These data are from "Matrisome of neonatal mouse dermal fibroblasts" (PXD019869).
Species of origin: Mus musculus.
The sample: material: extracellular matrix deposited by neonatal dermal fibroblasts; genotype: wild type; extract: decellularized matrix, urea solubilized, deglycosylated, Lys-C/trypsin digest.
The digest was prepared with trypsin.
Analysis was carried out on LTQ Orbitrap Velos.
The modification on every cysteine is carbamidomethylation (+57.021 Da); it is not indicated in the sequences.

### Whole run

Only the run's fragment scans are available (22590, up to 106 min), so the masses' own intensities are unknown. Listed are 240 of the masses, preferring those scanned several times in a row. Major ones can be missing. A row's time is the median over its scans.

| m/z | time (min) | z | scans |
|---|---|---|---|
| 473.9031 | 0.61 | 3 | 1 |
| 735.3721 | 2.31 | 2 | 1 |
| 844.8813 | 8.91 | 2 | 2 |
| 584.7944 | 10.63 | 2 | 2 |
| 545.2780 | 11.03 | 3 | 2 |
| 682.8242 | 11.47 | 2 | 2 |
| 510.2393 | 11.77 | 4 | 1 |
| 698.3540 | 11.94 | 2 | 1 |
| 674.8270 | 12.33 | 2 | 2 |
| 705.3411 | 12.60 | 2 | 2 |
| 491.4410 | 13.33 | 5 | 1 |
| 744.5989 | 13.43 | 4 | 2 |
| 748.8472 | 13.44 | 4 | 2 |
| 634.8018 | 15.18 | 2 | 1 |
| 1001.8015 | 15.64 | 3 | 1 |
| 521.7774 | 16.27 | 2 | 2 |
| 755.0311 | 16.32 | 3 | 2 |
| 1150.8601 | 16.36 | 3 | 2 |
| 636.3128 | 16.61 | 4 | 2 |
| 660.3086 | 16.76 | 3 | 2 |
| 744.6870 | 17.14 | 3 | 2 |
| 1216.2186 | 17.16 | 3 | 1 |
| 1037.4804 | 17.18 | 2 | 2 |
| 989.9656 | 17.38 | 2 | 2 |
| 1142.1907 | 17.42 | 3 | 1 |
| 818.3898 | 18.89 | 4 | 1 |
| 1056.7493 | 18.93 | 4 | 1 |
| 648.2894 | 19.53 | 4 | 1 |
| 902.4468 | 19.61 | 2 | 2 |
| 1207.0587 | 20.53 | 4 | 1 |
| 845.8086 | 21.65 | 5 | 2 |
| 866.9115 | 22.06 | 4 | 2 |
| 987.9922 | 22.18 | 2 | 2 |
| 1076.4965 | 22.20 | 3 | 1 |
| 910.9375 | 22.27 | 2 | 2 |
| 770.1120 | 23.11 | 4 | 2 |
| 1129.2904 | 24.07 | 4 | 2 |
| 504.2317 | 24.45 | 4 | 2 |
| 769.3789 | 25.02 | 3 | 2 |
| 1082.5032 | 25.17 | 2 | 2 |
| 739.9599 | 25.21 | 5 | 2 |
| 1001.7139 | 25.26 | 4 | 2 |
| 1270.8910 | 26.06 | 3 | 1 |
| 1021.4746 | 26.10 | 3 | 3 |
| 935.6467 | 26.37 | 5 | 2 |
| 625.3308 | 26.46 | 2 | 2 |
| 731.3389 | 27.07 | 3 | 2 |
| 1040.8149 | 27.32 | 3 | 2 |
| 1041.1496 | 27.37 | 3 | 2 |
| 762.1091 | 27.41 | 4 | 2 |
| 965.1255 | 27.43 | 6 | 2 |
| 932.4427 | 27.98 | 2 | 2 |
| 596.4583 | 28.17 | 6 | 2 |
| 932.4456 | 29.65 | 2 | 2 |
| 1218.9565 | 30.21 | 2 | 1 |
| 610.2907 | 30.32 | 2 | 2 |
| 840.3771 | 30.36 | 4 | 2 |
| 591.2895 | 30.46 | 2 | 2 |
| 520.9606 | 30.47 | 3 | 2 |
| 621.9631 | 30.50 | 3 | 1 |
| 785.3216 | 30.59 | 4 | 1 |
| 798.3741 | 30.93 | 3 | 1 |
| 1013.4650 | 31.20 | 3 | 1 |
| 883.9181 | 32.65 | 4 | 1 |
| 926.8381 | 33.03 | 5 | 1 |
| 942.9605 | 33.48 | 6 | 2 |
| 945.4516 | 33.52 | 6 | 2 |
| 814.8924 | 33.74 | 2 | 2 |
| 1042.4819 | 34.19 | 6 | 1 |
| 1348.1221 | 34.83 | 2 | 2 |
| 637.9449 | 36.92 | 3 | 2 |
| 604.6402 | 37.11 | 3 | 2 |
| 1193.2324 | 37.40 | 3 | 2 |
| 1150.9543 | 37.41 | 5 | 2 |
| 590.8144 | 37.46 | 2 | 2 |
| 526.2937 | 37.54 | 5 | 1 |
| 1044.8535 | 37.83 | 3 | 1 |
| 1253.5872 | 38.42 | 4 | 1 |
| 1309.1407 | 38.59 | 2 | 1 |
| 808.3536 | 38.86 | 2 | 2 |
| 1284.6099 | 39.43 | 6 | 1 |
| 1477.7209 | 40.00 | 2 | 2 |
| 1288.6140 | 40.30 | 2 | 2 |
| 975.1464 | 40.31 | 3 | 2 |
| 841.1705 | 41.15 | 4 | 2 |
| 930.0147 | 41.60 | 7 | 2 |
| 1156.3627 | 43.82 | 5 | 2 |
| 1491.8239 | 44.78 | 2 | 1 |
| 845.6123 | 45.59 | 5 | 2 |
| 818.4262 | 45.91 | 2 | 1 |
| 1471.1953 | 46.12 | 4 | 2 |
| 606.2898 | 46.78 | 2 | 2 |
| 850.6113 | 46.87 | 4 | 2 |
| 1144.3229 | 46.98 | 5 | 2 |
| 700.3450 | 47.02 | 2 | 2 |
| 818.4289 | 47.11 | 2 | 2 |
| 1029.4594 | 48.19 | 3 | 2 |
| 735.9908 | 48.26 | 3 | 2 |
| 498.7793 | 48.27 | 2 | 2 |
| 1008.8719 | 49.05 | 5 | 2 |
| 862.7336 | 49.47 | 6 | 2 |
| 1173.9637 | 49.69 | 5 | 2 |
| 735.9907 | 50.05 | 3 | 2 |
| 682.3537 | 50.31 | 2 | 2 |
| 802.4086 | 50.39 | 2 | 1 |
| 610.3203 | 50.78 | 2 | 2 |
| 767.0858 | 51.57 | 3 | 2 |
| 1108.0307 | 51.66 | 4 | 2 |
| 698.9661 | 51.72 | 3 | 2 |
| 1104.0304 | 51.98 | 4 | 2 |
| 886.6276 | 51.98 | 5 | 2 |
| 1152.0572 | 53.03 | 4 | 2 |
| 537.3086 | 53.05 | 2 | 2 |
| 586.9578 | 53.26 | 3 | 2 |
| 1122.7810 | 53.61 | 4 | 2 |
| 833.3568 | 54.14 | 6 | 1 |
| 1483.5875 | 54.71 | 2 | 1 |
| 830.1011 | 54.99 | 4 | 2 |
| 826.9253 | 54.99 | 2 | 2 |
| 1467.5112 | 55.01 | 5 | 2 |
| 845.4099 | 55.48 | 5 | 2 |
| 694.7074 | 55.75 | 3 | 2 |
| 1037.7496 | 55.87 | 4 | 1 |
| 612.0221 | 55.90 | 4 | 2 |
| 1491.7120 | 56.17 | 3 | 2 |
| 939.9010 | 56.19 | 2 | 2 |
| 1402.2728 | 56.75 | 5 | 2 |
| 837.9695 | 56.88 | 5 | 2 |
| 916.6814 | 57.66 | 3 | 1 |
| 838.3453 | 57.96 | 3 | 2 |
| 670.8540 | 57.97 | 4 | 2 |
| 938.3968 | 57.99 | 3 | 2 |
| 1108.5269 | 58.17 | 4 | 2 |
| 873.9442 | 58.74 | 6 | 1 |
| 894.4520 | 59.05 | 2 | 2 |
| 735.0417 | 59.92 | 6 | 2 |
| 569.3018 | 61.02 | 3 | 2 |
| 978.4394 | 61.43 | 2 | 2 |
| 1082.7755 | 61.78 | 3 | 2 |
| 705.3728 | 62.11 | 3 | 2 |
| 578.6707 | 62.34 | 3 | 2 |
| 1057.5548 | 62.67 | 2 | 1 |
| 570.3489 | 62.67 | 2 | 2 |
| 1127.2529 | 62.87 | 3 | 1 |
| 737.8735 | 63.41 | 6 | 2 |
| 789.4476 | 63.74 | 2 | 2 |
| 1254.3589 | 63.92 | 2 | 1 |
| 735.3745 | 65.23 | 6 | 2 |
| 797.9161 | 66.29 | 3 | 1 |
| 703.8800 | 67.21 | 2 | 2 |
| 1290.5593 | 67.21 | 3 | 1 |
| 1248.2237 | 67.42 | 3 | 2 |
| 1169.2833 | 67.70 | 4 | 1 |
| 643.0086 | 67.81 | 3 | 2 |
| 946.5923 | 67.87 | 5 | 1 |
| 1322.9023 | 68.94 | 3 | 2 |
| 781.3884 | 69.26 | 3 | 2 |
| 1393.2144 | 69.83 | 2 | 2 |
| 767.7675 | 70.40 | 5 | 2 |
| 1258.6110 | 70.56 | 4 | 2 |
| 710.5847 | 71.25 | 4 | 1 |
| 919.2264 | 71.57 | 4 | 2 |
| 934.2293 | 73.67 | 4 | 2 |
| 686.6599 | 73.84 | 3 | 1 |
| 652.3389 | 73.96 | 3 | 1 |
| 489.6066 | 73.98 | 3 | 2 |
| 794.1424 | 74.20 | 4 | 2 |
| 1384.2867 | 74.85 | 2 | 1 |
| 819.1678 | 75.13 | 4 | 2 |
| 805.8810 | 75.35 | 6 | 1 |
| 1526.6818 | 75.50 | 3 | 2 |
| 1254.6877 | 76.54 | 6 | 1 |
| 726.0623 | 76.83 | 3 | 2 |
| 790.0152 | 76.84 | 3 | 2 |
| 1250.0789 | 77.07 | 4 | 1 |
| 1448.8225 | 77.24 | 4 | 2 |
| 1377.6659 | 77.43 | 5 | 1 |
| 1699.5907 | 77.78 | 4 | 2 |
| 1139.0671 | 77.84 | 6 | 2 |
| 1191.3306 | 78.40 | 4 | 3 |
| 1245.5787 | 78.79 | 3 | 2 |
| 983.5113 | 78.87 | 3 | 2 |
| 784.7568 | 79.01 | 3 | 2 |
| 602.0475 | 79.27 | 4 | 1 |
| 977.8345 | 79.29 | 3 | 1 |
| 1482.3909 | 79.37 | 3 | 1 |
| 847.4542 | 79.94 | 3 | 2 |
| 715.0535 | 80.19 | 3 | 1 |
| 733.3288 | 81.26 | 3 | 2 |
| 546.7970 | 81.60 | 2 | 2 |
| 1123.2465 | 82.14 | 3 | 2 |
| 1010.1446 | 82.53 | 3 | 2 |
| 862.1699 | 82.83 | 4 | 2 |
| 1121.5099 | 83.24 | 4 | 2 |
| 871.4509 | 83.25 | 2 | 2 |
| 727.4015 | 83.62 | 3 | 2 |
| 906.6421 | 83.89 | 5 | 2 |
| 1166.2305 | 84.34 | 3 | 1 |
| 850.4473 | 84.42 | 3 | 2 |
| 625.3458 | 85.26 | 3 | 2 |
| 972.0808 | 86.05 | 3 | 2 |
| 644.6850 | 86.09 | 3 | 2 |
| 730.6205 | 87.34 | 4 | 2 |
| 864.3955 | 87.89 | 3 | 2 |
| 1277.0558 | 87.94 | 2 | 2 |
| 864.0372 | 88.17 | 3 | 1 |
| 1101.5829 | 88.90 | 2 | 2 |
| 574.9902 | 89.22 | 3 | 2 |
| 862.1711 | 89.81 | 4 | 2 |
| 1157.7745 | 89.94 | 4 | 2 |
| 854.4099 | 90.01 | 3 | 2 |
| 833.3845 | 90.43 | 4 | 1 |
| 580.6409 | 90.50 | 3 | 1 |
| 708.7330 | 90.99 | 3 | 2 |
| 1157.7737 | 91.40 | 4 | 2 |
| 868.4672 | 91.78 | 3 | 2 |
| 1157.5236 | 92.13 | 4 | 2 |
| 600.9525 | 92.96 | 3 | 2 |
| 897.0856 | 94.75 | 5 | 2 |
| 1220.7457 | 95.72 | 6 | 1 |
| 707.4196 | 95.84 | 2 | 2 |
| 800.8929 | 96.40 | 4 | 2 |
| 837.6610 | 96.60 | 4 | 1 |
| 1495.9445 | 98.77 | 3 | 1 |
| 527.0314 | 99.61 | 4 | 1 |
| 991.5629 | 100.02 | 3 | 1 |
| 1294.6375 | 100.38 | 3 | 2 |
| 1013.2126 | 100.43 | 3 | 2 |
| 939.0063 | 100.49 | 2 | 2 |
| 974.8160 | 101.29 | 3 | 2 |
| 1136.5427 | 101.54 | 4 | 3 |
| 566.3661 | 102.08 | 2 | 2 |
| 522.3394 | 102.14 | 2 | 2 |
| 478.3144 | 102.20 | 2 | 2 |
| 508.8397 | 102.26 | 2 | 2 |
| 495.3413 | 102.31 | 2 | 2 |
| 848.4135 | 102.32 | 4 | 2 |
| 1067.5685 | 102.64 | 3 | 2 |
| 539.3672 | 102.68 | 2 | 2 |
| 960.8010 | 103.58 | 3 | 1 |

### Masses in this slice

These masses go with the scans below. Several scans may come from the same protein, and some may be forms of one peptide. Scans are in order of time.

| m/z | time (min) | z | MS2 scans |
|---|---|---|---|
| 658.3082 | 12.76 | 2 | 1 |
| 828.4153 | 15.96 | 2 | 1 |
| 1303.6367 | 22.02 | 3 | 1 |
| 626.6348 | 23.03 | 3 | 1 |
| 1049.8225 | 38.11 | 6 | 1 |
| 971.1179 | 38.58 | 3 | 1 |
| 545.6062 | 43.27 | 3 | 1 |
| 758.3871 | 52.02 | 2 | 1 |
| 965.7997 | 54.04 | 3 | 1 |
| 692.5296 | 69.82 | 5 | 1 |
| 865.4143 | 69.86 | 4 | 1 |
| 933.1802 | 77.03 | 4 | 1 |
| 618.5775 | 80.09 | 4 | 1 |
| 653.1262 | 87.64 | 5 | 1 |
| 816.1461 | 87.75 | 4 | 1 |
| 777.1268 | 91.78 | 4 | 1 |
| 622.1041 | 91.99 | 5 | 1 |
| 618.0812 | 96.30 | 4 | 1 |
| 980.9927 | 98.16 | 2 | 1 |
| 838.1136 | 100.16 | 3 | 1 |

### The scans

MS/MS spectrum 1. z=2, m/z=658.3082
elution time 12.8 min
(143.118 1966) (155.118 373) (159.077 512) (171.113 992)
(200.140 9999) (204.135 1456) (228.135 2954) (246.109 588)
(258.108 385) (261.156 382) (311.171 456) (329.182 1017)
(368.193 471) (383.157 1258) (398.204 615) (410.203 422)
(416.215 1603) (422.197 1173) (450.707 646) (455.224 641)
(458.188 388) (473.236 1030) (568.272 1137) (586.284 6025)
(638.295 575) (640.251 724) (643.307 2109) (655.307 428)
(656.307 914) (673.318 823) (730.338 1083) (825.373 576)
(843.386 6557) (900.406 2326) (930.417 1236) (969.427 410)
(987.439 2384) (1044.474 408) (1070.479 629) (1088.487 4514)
Suggested sequence: no reliable match

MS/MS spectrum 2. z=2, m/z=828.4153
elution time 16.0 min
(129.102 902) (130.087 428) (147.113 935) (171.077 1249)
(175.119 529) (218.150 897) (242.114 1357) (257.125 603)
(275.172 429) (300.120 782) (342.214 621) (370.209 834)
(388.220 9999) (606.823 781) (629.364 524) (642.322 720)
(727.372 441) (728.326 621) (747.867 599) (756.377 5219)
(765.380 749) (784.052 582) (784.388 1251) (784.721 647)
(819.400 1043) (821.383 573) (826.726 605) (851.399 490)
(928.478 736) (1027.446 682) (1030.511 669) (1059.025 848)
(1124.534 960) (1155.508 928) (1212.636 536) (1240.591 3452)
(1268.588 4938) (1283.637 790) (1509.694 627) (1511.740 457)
Suggested sequence: not identified

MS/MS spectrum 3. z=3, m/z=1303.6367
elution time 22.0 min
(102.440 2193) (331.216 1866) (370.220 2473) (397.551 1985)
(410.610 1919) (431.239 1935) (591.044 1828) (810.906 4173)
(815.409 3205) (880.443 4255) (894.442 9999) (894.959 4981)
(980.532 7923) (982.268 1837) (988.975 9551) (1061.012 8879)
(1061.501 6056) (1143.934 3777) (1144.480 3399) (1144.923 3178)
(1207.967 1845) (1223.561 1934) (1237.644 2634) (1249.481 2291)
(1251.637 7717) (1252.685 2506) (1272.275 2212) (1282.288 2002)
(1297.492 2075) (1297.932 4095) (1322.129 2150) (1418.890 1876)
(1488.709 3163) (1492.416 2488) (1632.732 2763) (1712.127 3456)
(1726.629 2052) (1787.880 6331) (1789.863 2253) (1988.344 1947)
Suggested sequence: unknown

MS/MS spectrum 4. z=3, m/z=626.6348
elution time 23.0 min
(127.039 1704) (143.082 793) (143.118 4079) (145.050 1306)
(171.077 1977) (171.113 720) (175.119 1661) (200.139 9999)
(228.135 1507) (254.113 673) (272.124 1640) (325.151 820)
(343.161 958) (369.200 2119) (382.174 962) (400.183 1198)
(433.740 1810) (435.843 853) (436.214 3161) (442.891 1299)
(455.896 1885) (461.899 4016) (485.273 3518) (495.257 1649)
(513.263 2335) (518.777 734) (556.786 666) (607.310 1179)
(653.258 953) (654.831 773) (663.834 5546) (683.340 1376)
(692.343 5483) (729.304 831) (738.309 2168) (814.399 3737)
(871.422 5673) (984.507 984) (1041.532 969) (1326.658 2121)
Suggested sequence: AEHTLMGPGGSTHRRDR [50%]
Protein: ARF GTPase-activating protein GIT1 (Git1, Q68FF6), if the peptide is right
Peak assignments: 175.119 -> y1+, 654.831 -> y12-H2O++, 663.834 -> y12++, 984.507 -> y8+, 1041.532 -> y9+, 1326.658 -> y12+

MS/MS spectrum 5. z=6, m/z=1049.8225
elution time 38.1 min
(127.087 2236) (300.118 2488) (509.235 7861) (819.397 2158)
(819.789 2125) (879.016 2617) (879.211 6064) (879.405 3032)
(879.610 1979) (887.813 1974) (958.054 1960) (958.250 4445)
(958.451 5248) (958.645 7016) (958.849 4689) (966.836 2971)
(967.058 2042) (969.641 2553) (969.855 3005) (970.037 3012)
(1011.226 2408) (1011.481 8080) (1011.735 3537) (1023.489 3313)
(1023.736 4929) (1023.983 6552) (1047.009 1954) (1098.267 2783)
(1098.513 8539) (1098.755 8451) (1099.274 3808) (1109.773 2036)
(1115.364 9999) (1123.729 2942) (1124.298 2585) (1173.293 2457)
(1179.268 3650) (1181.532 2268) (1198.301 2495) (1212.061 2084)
Suggested sequence: unassigned

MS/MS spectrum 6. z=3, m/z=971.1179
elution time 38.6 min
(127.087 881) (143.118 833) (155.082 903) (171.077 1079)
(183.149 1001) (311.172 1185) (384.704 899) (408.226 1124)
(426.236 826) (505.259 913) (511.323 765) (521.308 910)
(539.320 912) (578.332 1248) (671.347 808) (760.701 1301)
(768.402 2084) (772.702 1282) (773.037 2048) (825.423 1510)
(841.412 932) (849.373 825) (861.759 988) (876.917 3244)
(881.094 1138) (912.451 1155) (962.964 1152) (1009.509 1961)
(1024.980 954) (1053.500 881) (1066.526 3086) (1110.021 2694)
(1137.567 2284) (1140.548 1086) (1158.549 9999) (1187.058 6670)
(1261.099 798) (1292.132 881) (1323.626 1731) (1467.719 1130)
Suggested sequence: unknown

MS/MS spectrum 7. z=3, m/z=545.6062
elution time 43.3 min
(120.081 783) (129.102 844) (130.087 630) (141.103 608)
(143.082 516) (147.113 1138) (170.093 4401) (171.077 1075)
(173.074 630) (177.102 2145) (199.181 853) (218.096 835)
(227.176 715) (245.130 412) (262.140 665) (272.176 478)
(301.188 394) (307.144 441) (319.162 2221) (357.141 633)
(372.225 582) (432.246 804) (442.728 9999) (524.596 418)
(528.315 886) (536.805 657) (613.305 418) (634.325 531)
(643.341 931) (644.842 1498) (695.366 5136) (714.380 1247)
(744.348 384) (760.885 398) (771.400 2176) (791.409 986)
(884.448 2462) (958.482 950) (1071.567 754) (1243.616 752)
Suggested sequence: unidentified

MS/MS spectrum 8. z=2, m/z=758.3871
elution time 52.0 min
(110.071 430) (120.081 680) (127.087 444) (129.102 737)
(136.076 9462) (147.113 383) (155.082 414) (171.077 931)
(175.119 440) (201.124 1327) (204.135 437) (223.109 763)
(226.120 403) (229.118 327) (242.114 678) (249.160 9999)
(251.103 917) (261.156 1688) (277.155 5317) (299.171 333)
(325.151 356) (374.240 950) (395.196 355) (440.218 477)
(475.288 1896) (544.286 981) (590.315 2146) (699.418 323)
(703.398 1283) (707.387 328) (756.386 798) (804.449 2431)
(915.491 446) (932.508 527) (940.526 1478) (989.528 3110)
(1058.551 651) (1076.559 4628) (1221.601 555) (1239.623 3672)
Suggested sequence: YLYSGQTLDTLGGK [99%]
Protein: Transforming growth factor-beta-induced protein ig-h3 (Tgfbi, P82198)
Peak assignments: 129.102 -> y1-H2O+, 136.076 -> imm Y, 147.113 -> y1+, 201.124 -> int LD-CO, 204.135 -> y2+, 223.109 -> int YS-CO, 229.118 -> int LD, 249.160 -> a2+, 251.103 -> int YS, 261.156 -> y3+, 277.155 -> b2+, 374.240 -> y4+, 440.218 -> b3+, 475.288 -> y5+, 590.315 -> y6+, 703.398 -> y7+, 804.449 -> y8+, 932.508 -> y9+, 989.528 -> y10+, 1058.551 -> y11-H2O+, 1076.559 -> y11+, 1239.623 -> y12+

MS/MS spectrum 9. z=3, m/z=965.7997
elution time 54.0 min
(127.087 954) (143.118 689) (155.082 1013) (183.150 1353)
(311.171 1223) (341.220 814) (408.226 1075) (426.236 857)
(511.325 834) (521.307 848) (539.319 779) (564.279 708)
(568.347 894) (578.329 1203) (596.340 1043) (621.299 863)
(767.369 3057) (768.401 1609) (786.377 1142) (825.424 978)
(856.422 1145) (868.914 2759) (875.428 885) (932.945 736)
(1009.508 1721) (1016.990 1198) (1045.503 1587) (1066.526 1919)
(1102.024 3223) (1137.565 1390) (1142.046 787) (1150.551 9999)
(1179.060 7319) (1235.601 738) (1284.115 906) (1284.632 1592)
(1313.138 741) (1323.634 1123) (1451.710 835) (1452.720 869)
Suggested sequence: none found

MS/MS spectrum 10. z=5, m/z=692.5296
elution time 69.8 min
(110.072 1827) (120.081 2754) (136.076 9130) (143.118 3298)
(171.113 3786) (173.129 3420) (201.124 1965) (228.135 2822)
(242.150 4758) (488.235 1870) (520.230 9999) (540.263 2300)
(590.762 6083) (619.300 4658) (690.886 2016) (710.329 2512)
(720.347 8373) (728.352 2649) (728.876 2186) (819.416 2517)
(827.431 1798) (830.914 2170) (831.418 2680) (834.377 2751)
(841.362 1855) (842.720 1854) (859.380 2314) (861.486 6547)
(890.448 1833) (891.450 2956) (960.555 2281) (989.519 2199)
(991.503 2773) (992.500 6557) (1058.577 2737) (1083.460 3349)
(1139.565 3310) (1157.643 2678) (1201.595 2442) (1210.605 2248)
Suggested sequence: HGMTLTSMYQNSNIQIHHYPN[+0.9840]GIVTVNCAR via the M+1 peak [60%]; HGMTLTSMYQN[+0.9840]SNIQIHHYPN[+0.9840]GIVTVNCAR [10%]; HGMTLTSMYQNSN[+0.9840]IQIHHYPN[+0.9840]GIVTVNCAR [10%]
Protein: Transforming growth factor-beta-induced protein ig-h3 (Tgfbi, P82198), if the peptide is right
Peak assignments for the first candidate: 110.072 -> imm H, 136.076 -> imm Y, 143.118 -> int GI-CO, 171.113 -> int GI, 173.129 -> int VT-CO, 201.124 -> int VT, 228.135 -> int NI, 242.150 -> int IQ, 520.230 -> y4+, 540.263 -> b5+, 619.300 -> y5+, 710.329 -> b7-H2O+, 720.347 -> y6+, 728.352 -> b7+, 819.416 -> y7+, 841.362 -> b8-H2O+, 842.720 -> b22+++, 859.380 -> b8+, 989.519 -> y9+, 1201.595 -> y11+

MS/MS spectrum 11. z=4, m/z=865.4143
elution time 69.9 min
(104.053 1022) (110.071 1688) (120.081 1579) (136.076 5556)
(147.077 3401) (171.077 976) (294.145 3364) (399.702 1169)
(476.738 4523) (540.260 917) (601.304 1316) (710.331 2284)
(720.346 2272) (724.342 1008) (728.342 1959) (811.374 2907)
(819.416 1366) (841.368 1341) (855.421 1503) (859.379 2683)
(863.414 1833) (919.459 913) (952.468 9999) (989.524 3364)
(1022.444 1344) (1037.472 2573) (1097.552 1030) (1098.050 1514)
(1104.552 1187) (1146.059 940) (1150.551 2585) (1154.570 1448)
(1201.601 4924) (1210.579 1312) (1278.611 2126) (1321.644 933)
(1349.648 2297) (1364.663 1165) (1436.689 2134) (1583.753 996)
Suggested sequence: HGMTLTSMYQNSNIQIHHYPN[+0.9840]GIVTVNCAR via the M+1 peak [90%]
Protein: Transforming growth factor-beta-induced protein ig-h3 (Tgfbi, P82198)
Peak assignments: 104.053 -> imm M, 110.071 -> imm H, 136.076 -> imm Y, 540.260 -> b5+, 601.304 -> y11++, 710.331 -> b7-H2O+, 720.346 -> y6+, 728.342 -> b7+, 811.374 -> y14-NH3++, 819.416 -> y7+, 841.368 -> b8-H2O+, 859.379 -> b8+, 989.524 -> y9+, 1022.444 -> b9+, 1097.552 -> y19++, 1098.050 -> y19++ 13C, 1104.552 -> y10+, 1146.059 -> y20-NH3++, 1154.570 -> y20++, 1201.601 -> y11+, 1364.663 -> y12+

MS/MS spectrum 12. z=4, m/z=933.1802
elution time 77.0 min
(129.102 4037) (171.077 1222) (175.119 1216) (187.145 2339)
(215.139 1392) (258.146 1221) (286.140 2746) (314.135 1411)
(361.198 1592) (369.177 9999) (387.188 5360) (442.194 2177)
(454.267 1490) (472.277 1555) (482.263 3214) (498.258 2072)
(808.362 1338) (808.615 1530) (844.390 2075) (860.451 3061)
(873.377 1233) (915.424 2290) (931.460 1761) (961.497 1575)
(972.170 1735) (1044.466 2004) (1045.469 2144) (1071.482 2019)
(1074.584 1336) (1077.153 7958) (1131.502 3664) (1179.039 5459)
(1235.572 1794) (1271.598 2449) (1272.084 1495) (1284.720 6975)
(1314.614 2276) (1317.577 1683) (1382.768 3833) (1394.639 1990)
Suggested sequence: DGITLPSEQCSALPRPVSTQNCWSEACSVHWR via the M+1 peak [85%]
Protein: ADAMTS-like protein 1 (Adamtsl1, Q8BLI0)
Peak assignments: 175.119 -> y1+, 187.145 -> int IT-CO, 215.139 -> int IT, 258.146 -> a3+, 286.140 -> b3+, 314.135 -> int PSE, 361.198 -> y2+, 369.177 -> b4-H2O+, 387.188 -> b4+, 442.194 -> int PSEQ, 482.263 -> b5-H2O+, 498.258 -> y3+, 844.390 -> y6+, 915.424 -> y7+, 1044.466 -> y8+, 1045.469 -> y8+ 13C, 1077.153 -> y27+++, 1131.502 -> y9+, 1179.039 -> y19++, 1235.572 -> y20++, 1314.614 -> y22++, 1317.577 -> y10+, 1394.639 -> y23++

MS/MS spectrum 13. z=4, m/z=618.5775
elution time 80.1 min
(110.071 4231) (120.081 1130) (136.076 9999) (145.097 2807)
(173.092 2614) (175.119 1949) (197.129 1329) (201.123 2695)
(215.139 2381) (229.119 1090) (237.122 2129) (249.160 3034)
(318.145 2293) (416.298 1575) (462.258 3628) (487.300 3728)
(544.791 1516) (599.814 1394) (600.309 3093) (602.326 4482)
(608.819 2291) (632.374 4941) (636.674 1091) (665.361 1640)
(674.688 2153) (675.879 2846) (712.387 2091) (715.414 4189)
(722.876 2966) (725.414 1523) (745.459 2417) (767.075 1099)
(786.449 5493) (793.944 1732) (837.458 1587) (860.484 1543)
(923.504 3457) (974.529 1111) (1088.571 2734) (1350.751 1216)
Suggested sequence: ATYLNSFSHVGTGIVHAIN[+0.9840]NVVR via the M+1 peak [85%]
Protein: Collagen alpha-2(VI) chain (Col6a2, Q02788)
Peak assignments: 110.071 -> imm H, 120.081 -> imm F, 136.076 -> imm Y, 145.097 -> a2+, 173.092 -> b2+, 175.119 -> y1+, 201.123 -> int IN[+0.9840]-CO, 229.119 -> int IN[+0.9840], 318.145 -> b3-H2O+, 462.258 -> y8++, 487.300 -> y4+, 602.326 -> y5+, 636.674 -> y18+++, 674.688 -> y19+++, 675.879 -> y13++, 712.387 -> y20+++, 715.414 -> y6+, 725.414 -> y14++, 786.449 -> y7+, 793.944 -> y15++, 837.458 -> y16++, 923.504 -> y8+, 1350.751 -> y13+

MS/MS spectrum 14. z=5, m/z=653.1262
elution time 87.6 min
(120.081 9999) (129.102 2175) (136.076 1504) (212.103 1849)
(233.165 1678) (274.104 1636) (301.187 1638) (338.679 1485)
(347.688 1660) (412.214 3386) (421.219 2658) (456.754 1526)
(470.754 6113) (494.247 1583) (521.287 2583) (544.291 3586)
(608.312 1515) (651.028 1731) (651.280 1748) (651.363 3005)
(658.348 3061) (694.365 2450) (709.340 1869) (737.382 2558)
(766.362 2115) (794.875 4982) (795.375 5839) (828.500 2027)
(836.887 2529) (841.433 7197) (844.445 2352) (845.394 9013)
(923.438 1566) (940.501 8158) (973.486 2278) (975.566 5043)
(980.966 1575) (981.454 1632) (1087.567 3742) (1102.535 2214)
Suggested sequence: RHAELSFVFLTDGVTGNDSLEESVHSMRK [99%]
Protein: Collagen alpha-2(VI) chain (Col6a2, Q02788)
Peak assignments: 120.081 -> imm F, 129.102 -> y1-H2O+, 274.104 -> int TDG, 338.679 -> b6-H2O++, 347.688 -> b6++, 412.214 -> b7-H2O++, 421.219 -> b7++, 470.754 -> b8++, 494.247 -> b4+, 521.287 -> y4+, 544.291 -> b9++, 608.312 -> y10++, 651.363 -> b11++, 658.348 -> y5+, 694.365 -> b6+, 709.340 -> y12++, 737.382 -> b13++, 766.362 -> y13++, 794.875 -> y14++, 795.375 -> y14++ 13C, 836.887 -> y15-NH3++, 841.433 -> b7+, 844.445 -> y7+, 845.394 -> y15++, 923.438 -> y17++, 940.501 -> b8+, 973.486 -> y8+, 980.966 -> y18++, 1087.567 -> b9+, 1102.535 -> y9+

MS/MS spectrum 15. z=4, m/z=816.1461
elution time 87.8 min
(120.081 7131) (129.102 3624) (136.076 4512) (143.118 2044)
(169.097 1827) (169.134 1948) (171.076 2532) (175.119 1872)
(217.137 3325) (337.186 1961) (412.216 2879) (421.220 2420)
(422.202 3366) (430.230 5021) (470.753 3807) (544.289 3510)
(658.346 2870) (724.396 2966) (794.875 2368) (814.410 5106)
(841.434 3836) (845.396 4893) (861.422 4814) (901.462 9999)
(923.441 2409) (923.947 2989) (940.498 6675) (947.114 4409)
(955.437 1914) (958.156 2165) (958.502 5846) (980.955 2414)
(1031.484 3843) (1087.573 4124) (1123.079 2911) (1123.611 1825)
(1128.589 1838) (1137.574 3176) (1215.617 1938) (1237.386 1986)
The same neutral mass as scan 14, in a different charge state and at about the same time. Recurring here: scan 14's b8++, b9+, b9++, y5+, y14++, y15++, y17++ and y18++.
Suggested sequence: RHAELSFVFLTDGVTGNDSLEESVHSMRK [90%]
Protein: Collagen alpha-2(VI) chain (Col6a2, Q02788)
Peak assignments: 120.081 -> imm F, 129.102 -> y1-H2O+, 412.216 -> b7-H2O++, 421.220 -> b7++, 470.753 -> b8++, 544.289 -> b9++, 658.346 -> y5+, 794.875 -> y14++, 841.434 -> b7+, 845.396 -> y15++, 923.441 -> y17++, 923.947 -> y17++ 13C, 940.498 -> b8+, 980.955 -> y18++, 1031.484 -> y19++, 1087.573 -> b9+, 1215.617 -> y10+

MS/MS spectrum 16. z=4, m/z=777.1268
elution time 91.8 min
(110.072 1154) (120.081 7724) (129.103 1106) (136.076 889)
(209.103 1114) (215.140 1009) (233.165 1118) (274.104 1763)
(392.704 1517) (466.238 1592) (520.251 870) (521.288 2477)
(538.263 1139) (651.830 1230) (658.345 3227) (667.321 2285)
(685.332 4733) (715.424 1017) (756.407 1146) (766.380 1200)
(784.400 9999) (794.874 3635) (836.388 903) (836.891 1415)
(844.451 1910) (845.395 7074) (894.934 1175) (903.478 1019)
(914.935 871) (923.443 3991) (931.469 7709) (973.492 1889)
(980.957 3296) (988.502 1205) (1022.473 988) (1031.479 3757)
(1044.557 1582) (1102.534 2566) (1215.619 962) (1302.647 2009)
Relative to scan 15, this peptide measures about 156.08 Da lighter. The peaks in common include scan 15's y5+, y10+, y14++, y15++, y17++, y18++ and y19++. Moved by the same mass, divided by the ion's charge: scan 15's b8++ to 392.704 (b7++ here), b9++ to 466.238 (b8++ here).
Suggested sequence: HAELSFVFLTDGVTGNDSLEESVHSMRK [99%]
Protein: Collagen alpha-2(VI) chain (Col6a2, Q02788)
Peak assignments: 110.072 -> imm H, 120.081 -> imm F, 129.103 -> y1-H2O+, 209.103 -> b2+, 215.140 -> int LT, 274.104 -> int TDG, 392.704 -> b7++, 466.238 -> b8++, 520.251 -> b5-H2O+, 521.288 -> y4+, 538.263 -> b5+, 651.830 -> y11++, 658.345 -> y5+, 667.321 -> b6-H2O+, 685.332 -> b6+, 756.407 -> a7+, 784.400 -> b7+, 794.874 -> y14++, 836.891 -> y15-NH3++, 844.451 -> y7+, 845.395 -> y15++, 894.934 -> y16++, 903.478 -> a8+, 914.935 -> y17-NH3++, 923.443 -> y17++, 931.469 -> b8+, 973.492 -> y8+, 980.957 -> y18++, 1022.473 -> y19-H2O++, 1031.479 -> y19++, 1044.557 -> b9+, 1102.534 -> y9+, 1215.619 -> y10+, 1302.647 -> y11+

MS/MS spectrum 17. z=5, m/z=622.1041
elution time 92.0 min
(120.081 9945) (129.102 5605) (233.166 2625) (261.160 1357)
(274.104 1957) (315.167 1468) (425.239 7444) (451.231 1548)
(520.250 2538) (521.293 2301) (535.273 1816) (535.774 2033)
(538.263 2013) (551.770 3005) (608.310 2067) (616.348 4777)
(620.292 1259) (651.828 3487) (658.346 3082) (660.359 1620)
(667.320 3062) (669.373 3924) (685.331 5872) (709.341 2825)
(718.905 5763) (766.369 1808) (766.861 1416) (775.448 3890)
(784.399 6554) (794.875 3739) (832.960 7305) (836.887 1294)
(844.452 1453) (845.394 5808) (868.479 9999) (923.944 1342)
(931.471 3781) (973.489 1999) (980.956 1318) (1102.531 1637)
Suggested sequence: HAELSFVFLTDGVTGNDSLEESVHSMRK via the M+1 peak [99%]
Protein: Collagen alpha-2(VI) chain (Col6a2, Q02788)
Peak assignments: 120.081 -> imm F, 129.102 -> y1-H2O+, 233.166 -> int FL-CO, 261.160 -> int FL, 274.104 -> int TDG, 315.167 -> int GVTG, 451.231 -> b4+, 520.250 -> b5-H2O+, 521.293 -> y4+, 538.263 -> b5+, 551.770 -> y9++, 608.310 -> y10++, 651.828 -> y11++, 658.346 -> y5+, 667.320 -> b6-H2O+, 685.331 -> b6+, 709.341 -> y12++, 766.369 -> y13++, 784.399 -> b7+, 794.875 -> y14++, 836.887 -> y15-NH3++, 844.452 -> y7+, 845.394 -> y15++, 931.471 -> b8+, 973.489 -> y8+, 980.956 -> y18++, 1102.531 -> y9+

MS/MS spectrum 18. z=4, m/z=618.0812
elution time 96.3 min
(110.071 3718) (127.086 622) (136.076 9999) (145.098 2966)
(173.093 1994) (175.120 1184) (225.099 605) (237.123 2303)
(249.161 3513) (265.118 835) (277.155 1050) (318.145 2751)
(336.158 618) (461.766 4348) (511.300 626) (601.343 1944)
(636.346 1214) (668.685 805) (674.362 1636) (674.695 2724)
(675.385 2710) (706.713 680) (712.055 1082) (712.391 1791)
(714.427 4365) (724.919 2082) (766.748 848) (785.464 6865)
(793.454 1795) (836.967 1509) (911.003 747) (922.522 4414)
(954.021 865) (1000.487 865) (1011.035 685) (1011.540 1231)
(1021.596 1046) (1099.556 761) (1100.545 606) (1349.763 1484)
Suggested sequence: ATYLNSFSHVGTGIVHAINNVVR [99%]
Protein: Collagen alpha-2(VI) chain (Col6a2, Q02788)
Peak assignments: 110.071 -> imm H, 136.076 -> imm Y, 145.098 -> a2+, 173.093 -> b2+, 175.120 -> y1+, 225.099 -> int SH, 237.123 -> int TY-CO, 249.161 -> int YL-CO, 265.118 -> int TY, 277.155 -> int YL, 318.145 -> b3-H2O+, 336.158 -> b3+, 461.766 -> y8++, 511.300 -> y9++, 601.343 -> y5+, 636.346 -> y18+++, 674.362 -> y19+++, 674.695 -> y19+++ 13C, 675.385 -> y13++, 712.055 -> y20+++, 712.391 -> y20+++ 13C, 714.427 -> y6+, 724.919 -> y14++, 785.464 -> y7+, 793.454 -> y15++, 836.967 -> y16++, 922.522 -> y8+, 954.021 -> y18++, 1011.035 -> y19++, 1011.540 -> y19++ 13C, 1021.596 -> y9+, 1349.763 -> y13+

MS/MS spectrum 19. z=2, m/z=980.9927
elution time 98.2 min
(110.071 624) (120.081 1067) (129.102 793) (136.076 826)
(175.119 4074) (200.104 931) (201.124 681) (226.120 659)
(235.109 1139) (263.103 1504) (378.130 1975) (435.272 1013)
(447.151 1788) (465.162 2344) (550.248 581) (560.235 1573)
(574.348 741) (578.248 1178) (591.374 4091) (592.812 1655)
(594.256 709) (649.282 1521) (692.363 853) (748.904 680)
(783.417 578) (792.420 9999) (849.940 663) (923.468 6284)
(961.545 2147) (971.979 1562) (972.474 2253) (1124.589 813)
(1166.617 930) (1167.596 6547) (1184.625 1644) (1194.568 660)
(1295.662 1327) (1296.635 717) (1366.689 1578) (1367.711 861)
Suggested sequence: DFDSLAQPSFFDRFIR [90%]
Protein: Collagen alpha-2(VI) chain (Col6a2, Q02788)
Peak assignments: 120.081 -> imm F, 175.119 -> y1+, 200.104 -> int AQ, 201.124 -> int SL, 226.120 -> int QP, 235.109 -> a2+, 263.103 -> b2+, 378.130 -> b3+, 435.272 -> y3+, 447.151 -> b4-H2O+, 465.162 -> b4+, 550.248 -> a5+, 560.235 -> b5-H2O+, 574.348 -> y4-NH3+, 578.248 -> b5+, 591.374 -> y4+, 592.812 -> y9++, 594.256 -> int PSFFD, 649.282 -> b6+, 692.363 -> y11++, 748.904 -> y12++, 783.417 -> y13-H2O++, 792.420 -> y13++, 849.940 -> y14++, 923.468 -> y15++, 971.979 -> parent-H2O++, 972.474 -> parent-NH3++, 1166.617 -> y9-H2O+, 1167.596 -> y9-NH3+, 1184.625 -> y9+, 1295.662 -> y10-NH3+, 1366.689 -> y11-NH3+

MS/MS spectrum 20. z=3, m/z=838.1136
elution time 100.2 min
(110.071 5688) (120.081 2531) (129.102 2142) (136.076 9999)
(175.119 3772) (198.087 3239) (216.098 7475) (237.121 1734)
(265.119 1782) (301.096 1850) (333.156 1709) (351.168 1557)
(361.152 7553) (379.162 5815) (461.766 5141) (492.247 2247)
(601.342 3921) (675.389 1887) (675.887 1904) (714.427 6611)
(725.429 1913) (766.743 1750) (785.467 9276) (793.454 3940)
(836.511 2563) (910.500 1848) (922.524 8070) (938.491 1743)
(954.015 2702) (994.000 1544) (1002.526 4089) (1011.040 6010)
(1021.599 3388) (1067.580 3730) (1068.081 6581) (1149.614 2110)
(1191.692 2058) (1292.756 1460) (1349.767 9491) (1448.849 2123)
Relative to scan 18, this peptide measures about 43.02 Da heavier. Recurring here: that scan's y8+, y8++, y9+, y13+, y13++, y15++, y18++ and y19++.
Suggested sequence: [+43.0058]-ATYLNSFSHVGTGIVHAINNVVR [90%]
Protein: Collagen alpha-2(VI) chain (Col6a2, Q02788)
Peak assignments: 110.071 -> imm H, 120.081 -> imm F, 136.076 -> imm Y, 175.119 -> y1+, 198.087 -> b2-H2O+, 216.098 -> b2+, 265.119 -> int TY, 351.168 -> a3+, 361.152 -> b3-H2O+, 379.162 -> b3+, 461.766 -> y8++, 492.247 -> b4+, 601.342 -> y5+, 675.389 -> y13++, 675.887 -> y13++ 13C, 714.427 -> y6+, 785.467 -> y7+, 793.454 -> y15++, 910.500 -> y17++, 922.524 -> y8+, 954.015 -> y18++, 1002.526 -> y19-NH3++, 1011.040 -> y19++, 1021.599 -> y9+, 1067.580 -> y20++, 1068.081 -> y20++ 13C, 1191.692 -> y11+, 1292.756 -> y12+, 1349.767 -> y13+, 1448.849 -> y14+

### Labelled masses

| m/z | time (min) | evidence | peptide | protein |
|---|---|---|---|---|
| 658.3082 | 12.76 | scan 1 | not assigned | - |
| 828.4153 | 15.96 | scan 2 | not assigned | - |
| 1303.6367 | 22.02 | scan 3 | not assigned | - |
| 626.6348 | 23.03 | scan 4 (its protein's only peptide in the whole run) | AEHTLMGPGGSTHRRDR (only a guess) | Git1, if the peptide is right (rests on one peptide) |
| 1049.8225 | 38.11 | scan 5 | not assigned | - |
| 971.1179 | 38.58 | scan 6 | not assigned | - |
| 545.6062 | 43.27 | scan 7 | not assigned | - |
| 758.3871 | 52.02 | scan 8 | YLYSGQTLDTLGGK | Tgfbi |
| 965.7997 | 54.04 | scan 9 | not assigned | - |
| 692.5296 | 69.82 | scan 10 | HGMTLTSMYQNSNIQIHHYPN[+0.9840]GIVTVNCAR via the M+1 peak (uncertain) | Tgfbi, if the peptide is right |
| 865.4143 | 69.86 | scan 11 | HGMTLTSMYQNSNIQIHHYPN[+0.9840]GIVTVNCAR via the M+1 peak | Tgfbi |
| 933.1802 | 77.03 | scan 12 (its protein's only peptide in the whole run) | DGITLPSEQCSALPRPVSTQNCWSEACSVHWR via the M+1 peak | Adamtsl1 (rests on one peptide) |
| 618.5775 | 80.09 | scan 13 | ATYLNSFSHVGTGIVHAIN[+0.9840]NVVR via the M+1 peak | Col6a2 |
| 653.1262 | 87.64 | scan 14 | RHAELSFVFLTDGVTGNDSLEESVHSMRK | Col6a2 |
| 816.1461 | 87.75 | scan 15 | RHAELSFVFLTDGVTGNDSLEESVHSMRK | Col6a2 |
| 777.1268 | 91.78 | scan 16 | HAELSFVFLTDGVTGNDSLEESVHSMRK | Col6a2 |
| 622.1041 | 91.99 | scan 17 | HAELSFVFLTDGVTGNDSLEESVHSMRK via the M+1 peak | Col6a2 |
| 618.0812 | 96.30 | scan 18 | ATYLNSFSHVGTGIVHAINNVVR | Col6a2 |
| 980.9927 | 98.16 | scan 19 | DFDSLAQPSFFDRFIR | Col6a2 |
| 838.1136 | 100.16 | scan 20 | [+43.0058]-ATYLNSFSHVGTGIVHAINNVVR | Col6a2 |

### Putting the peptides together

- Scans 8 and 11: 2 peptides of Transforming growth factor-beta-induced protein ig-h3 (Tgfbi, P82198). These scans cover residues 187-216 and 448-461 of its 683 residues. Scan 10 may belong here too.
- Scans 13, 14, 15, 16, 17, 18, 19 and 20: 4 peptides of Collagen alpha-2(VI) chain (Col6a2, Q02788). These scans cover residues 923-945, 953-981 and 1016-1031 of its 1034 residues.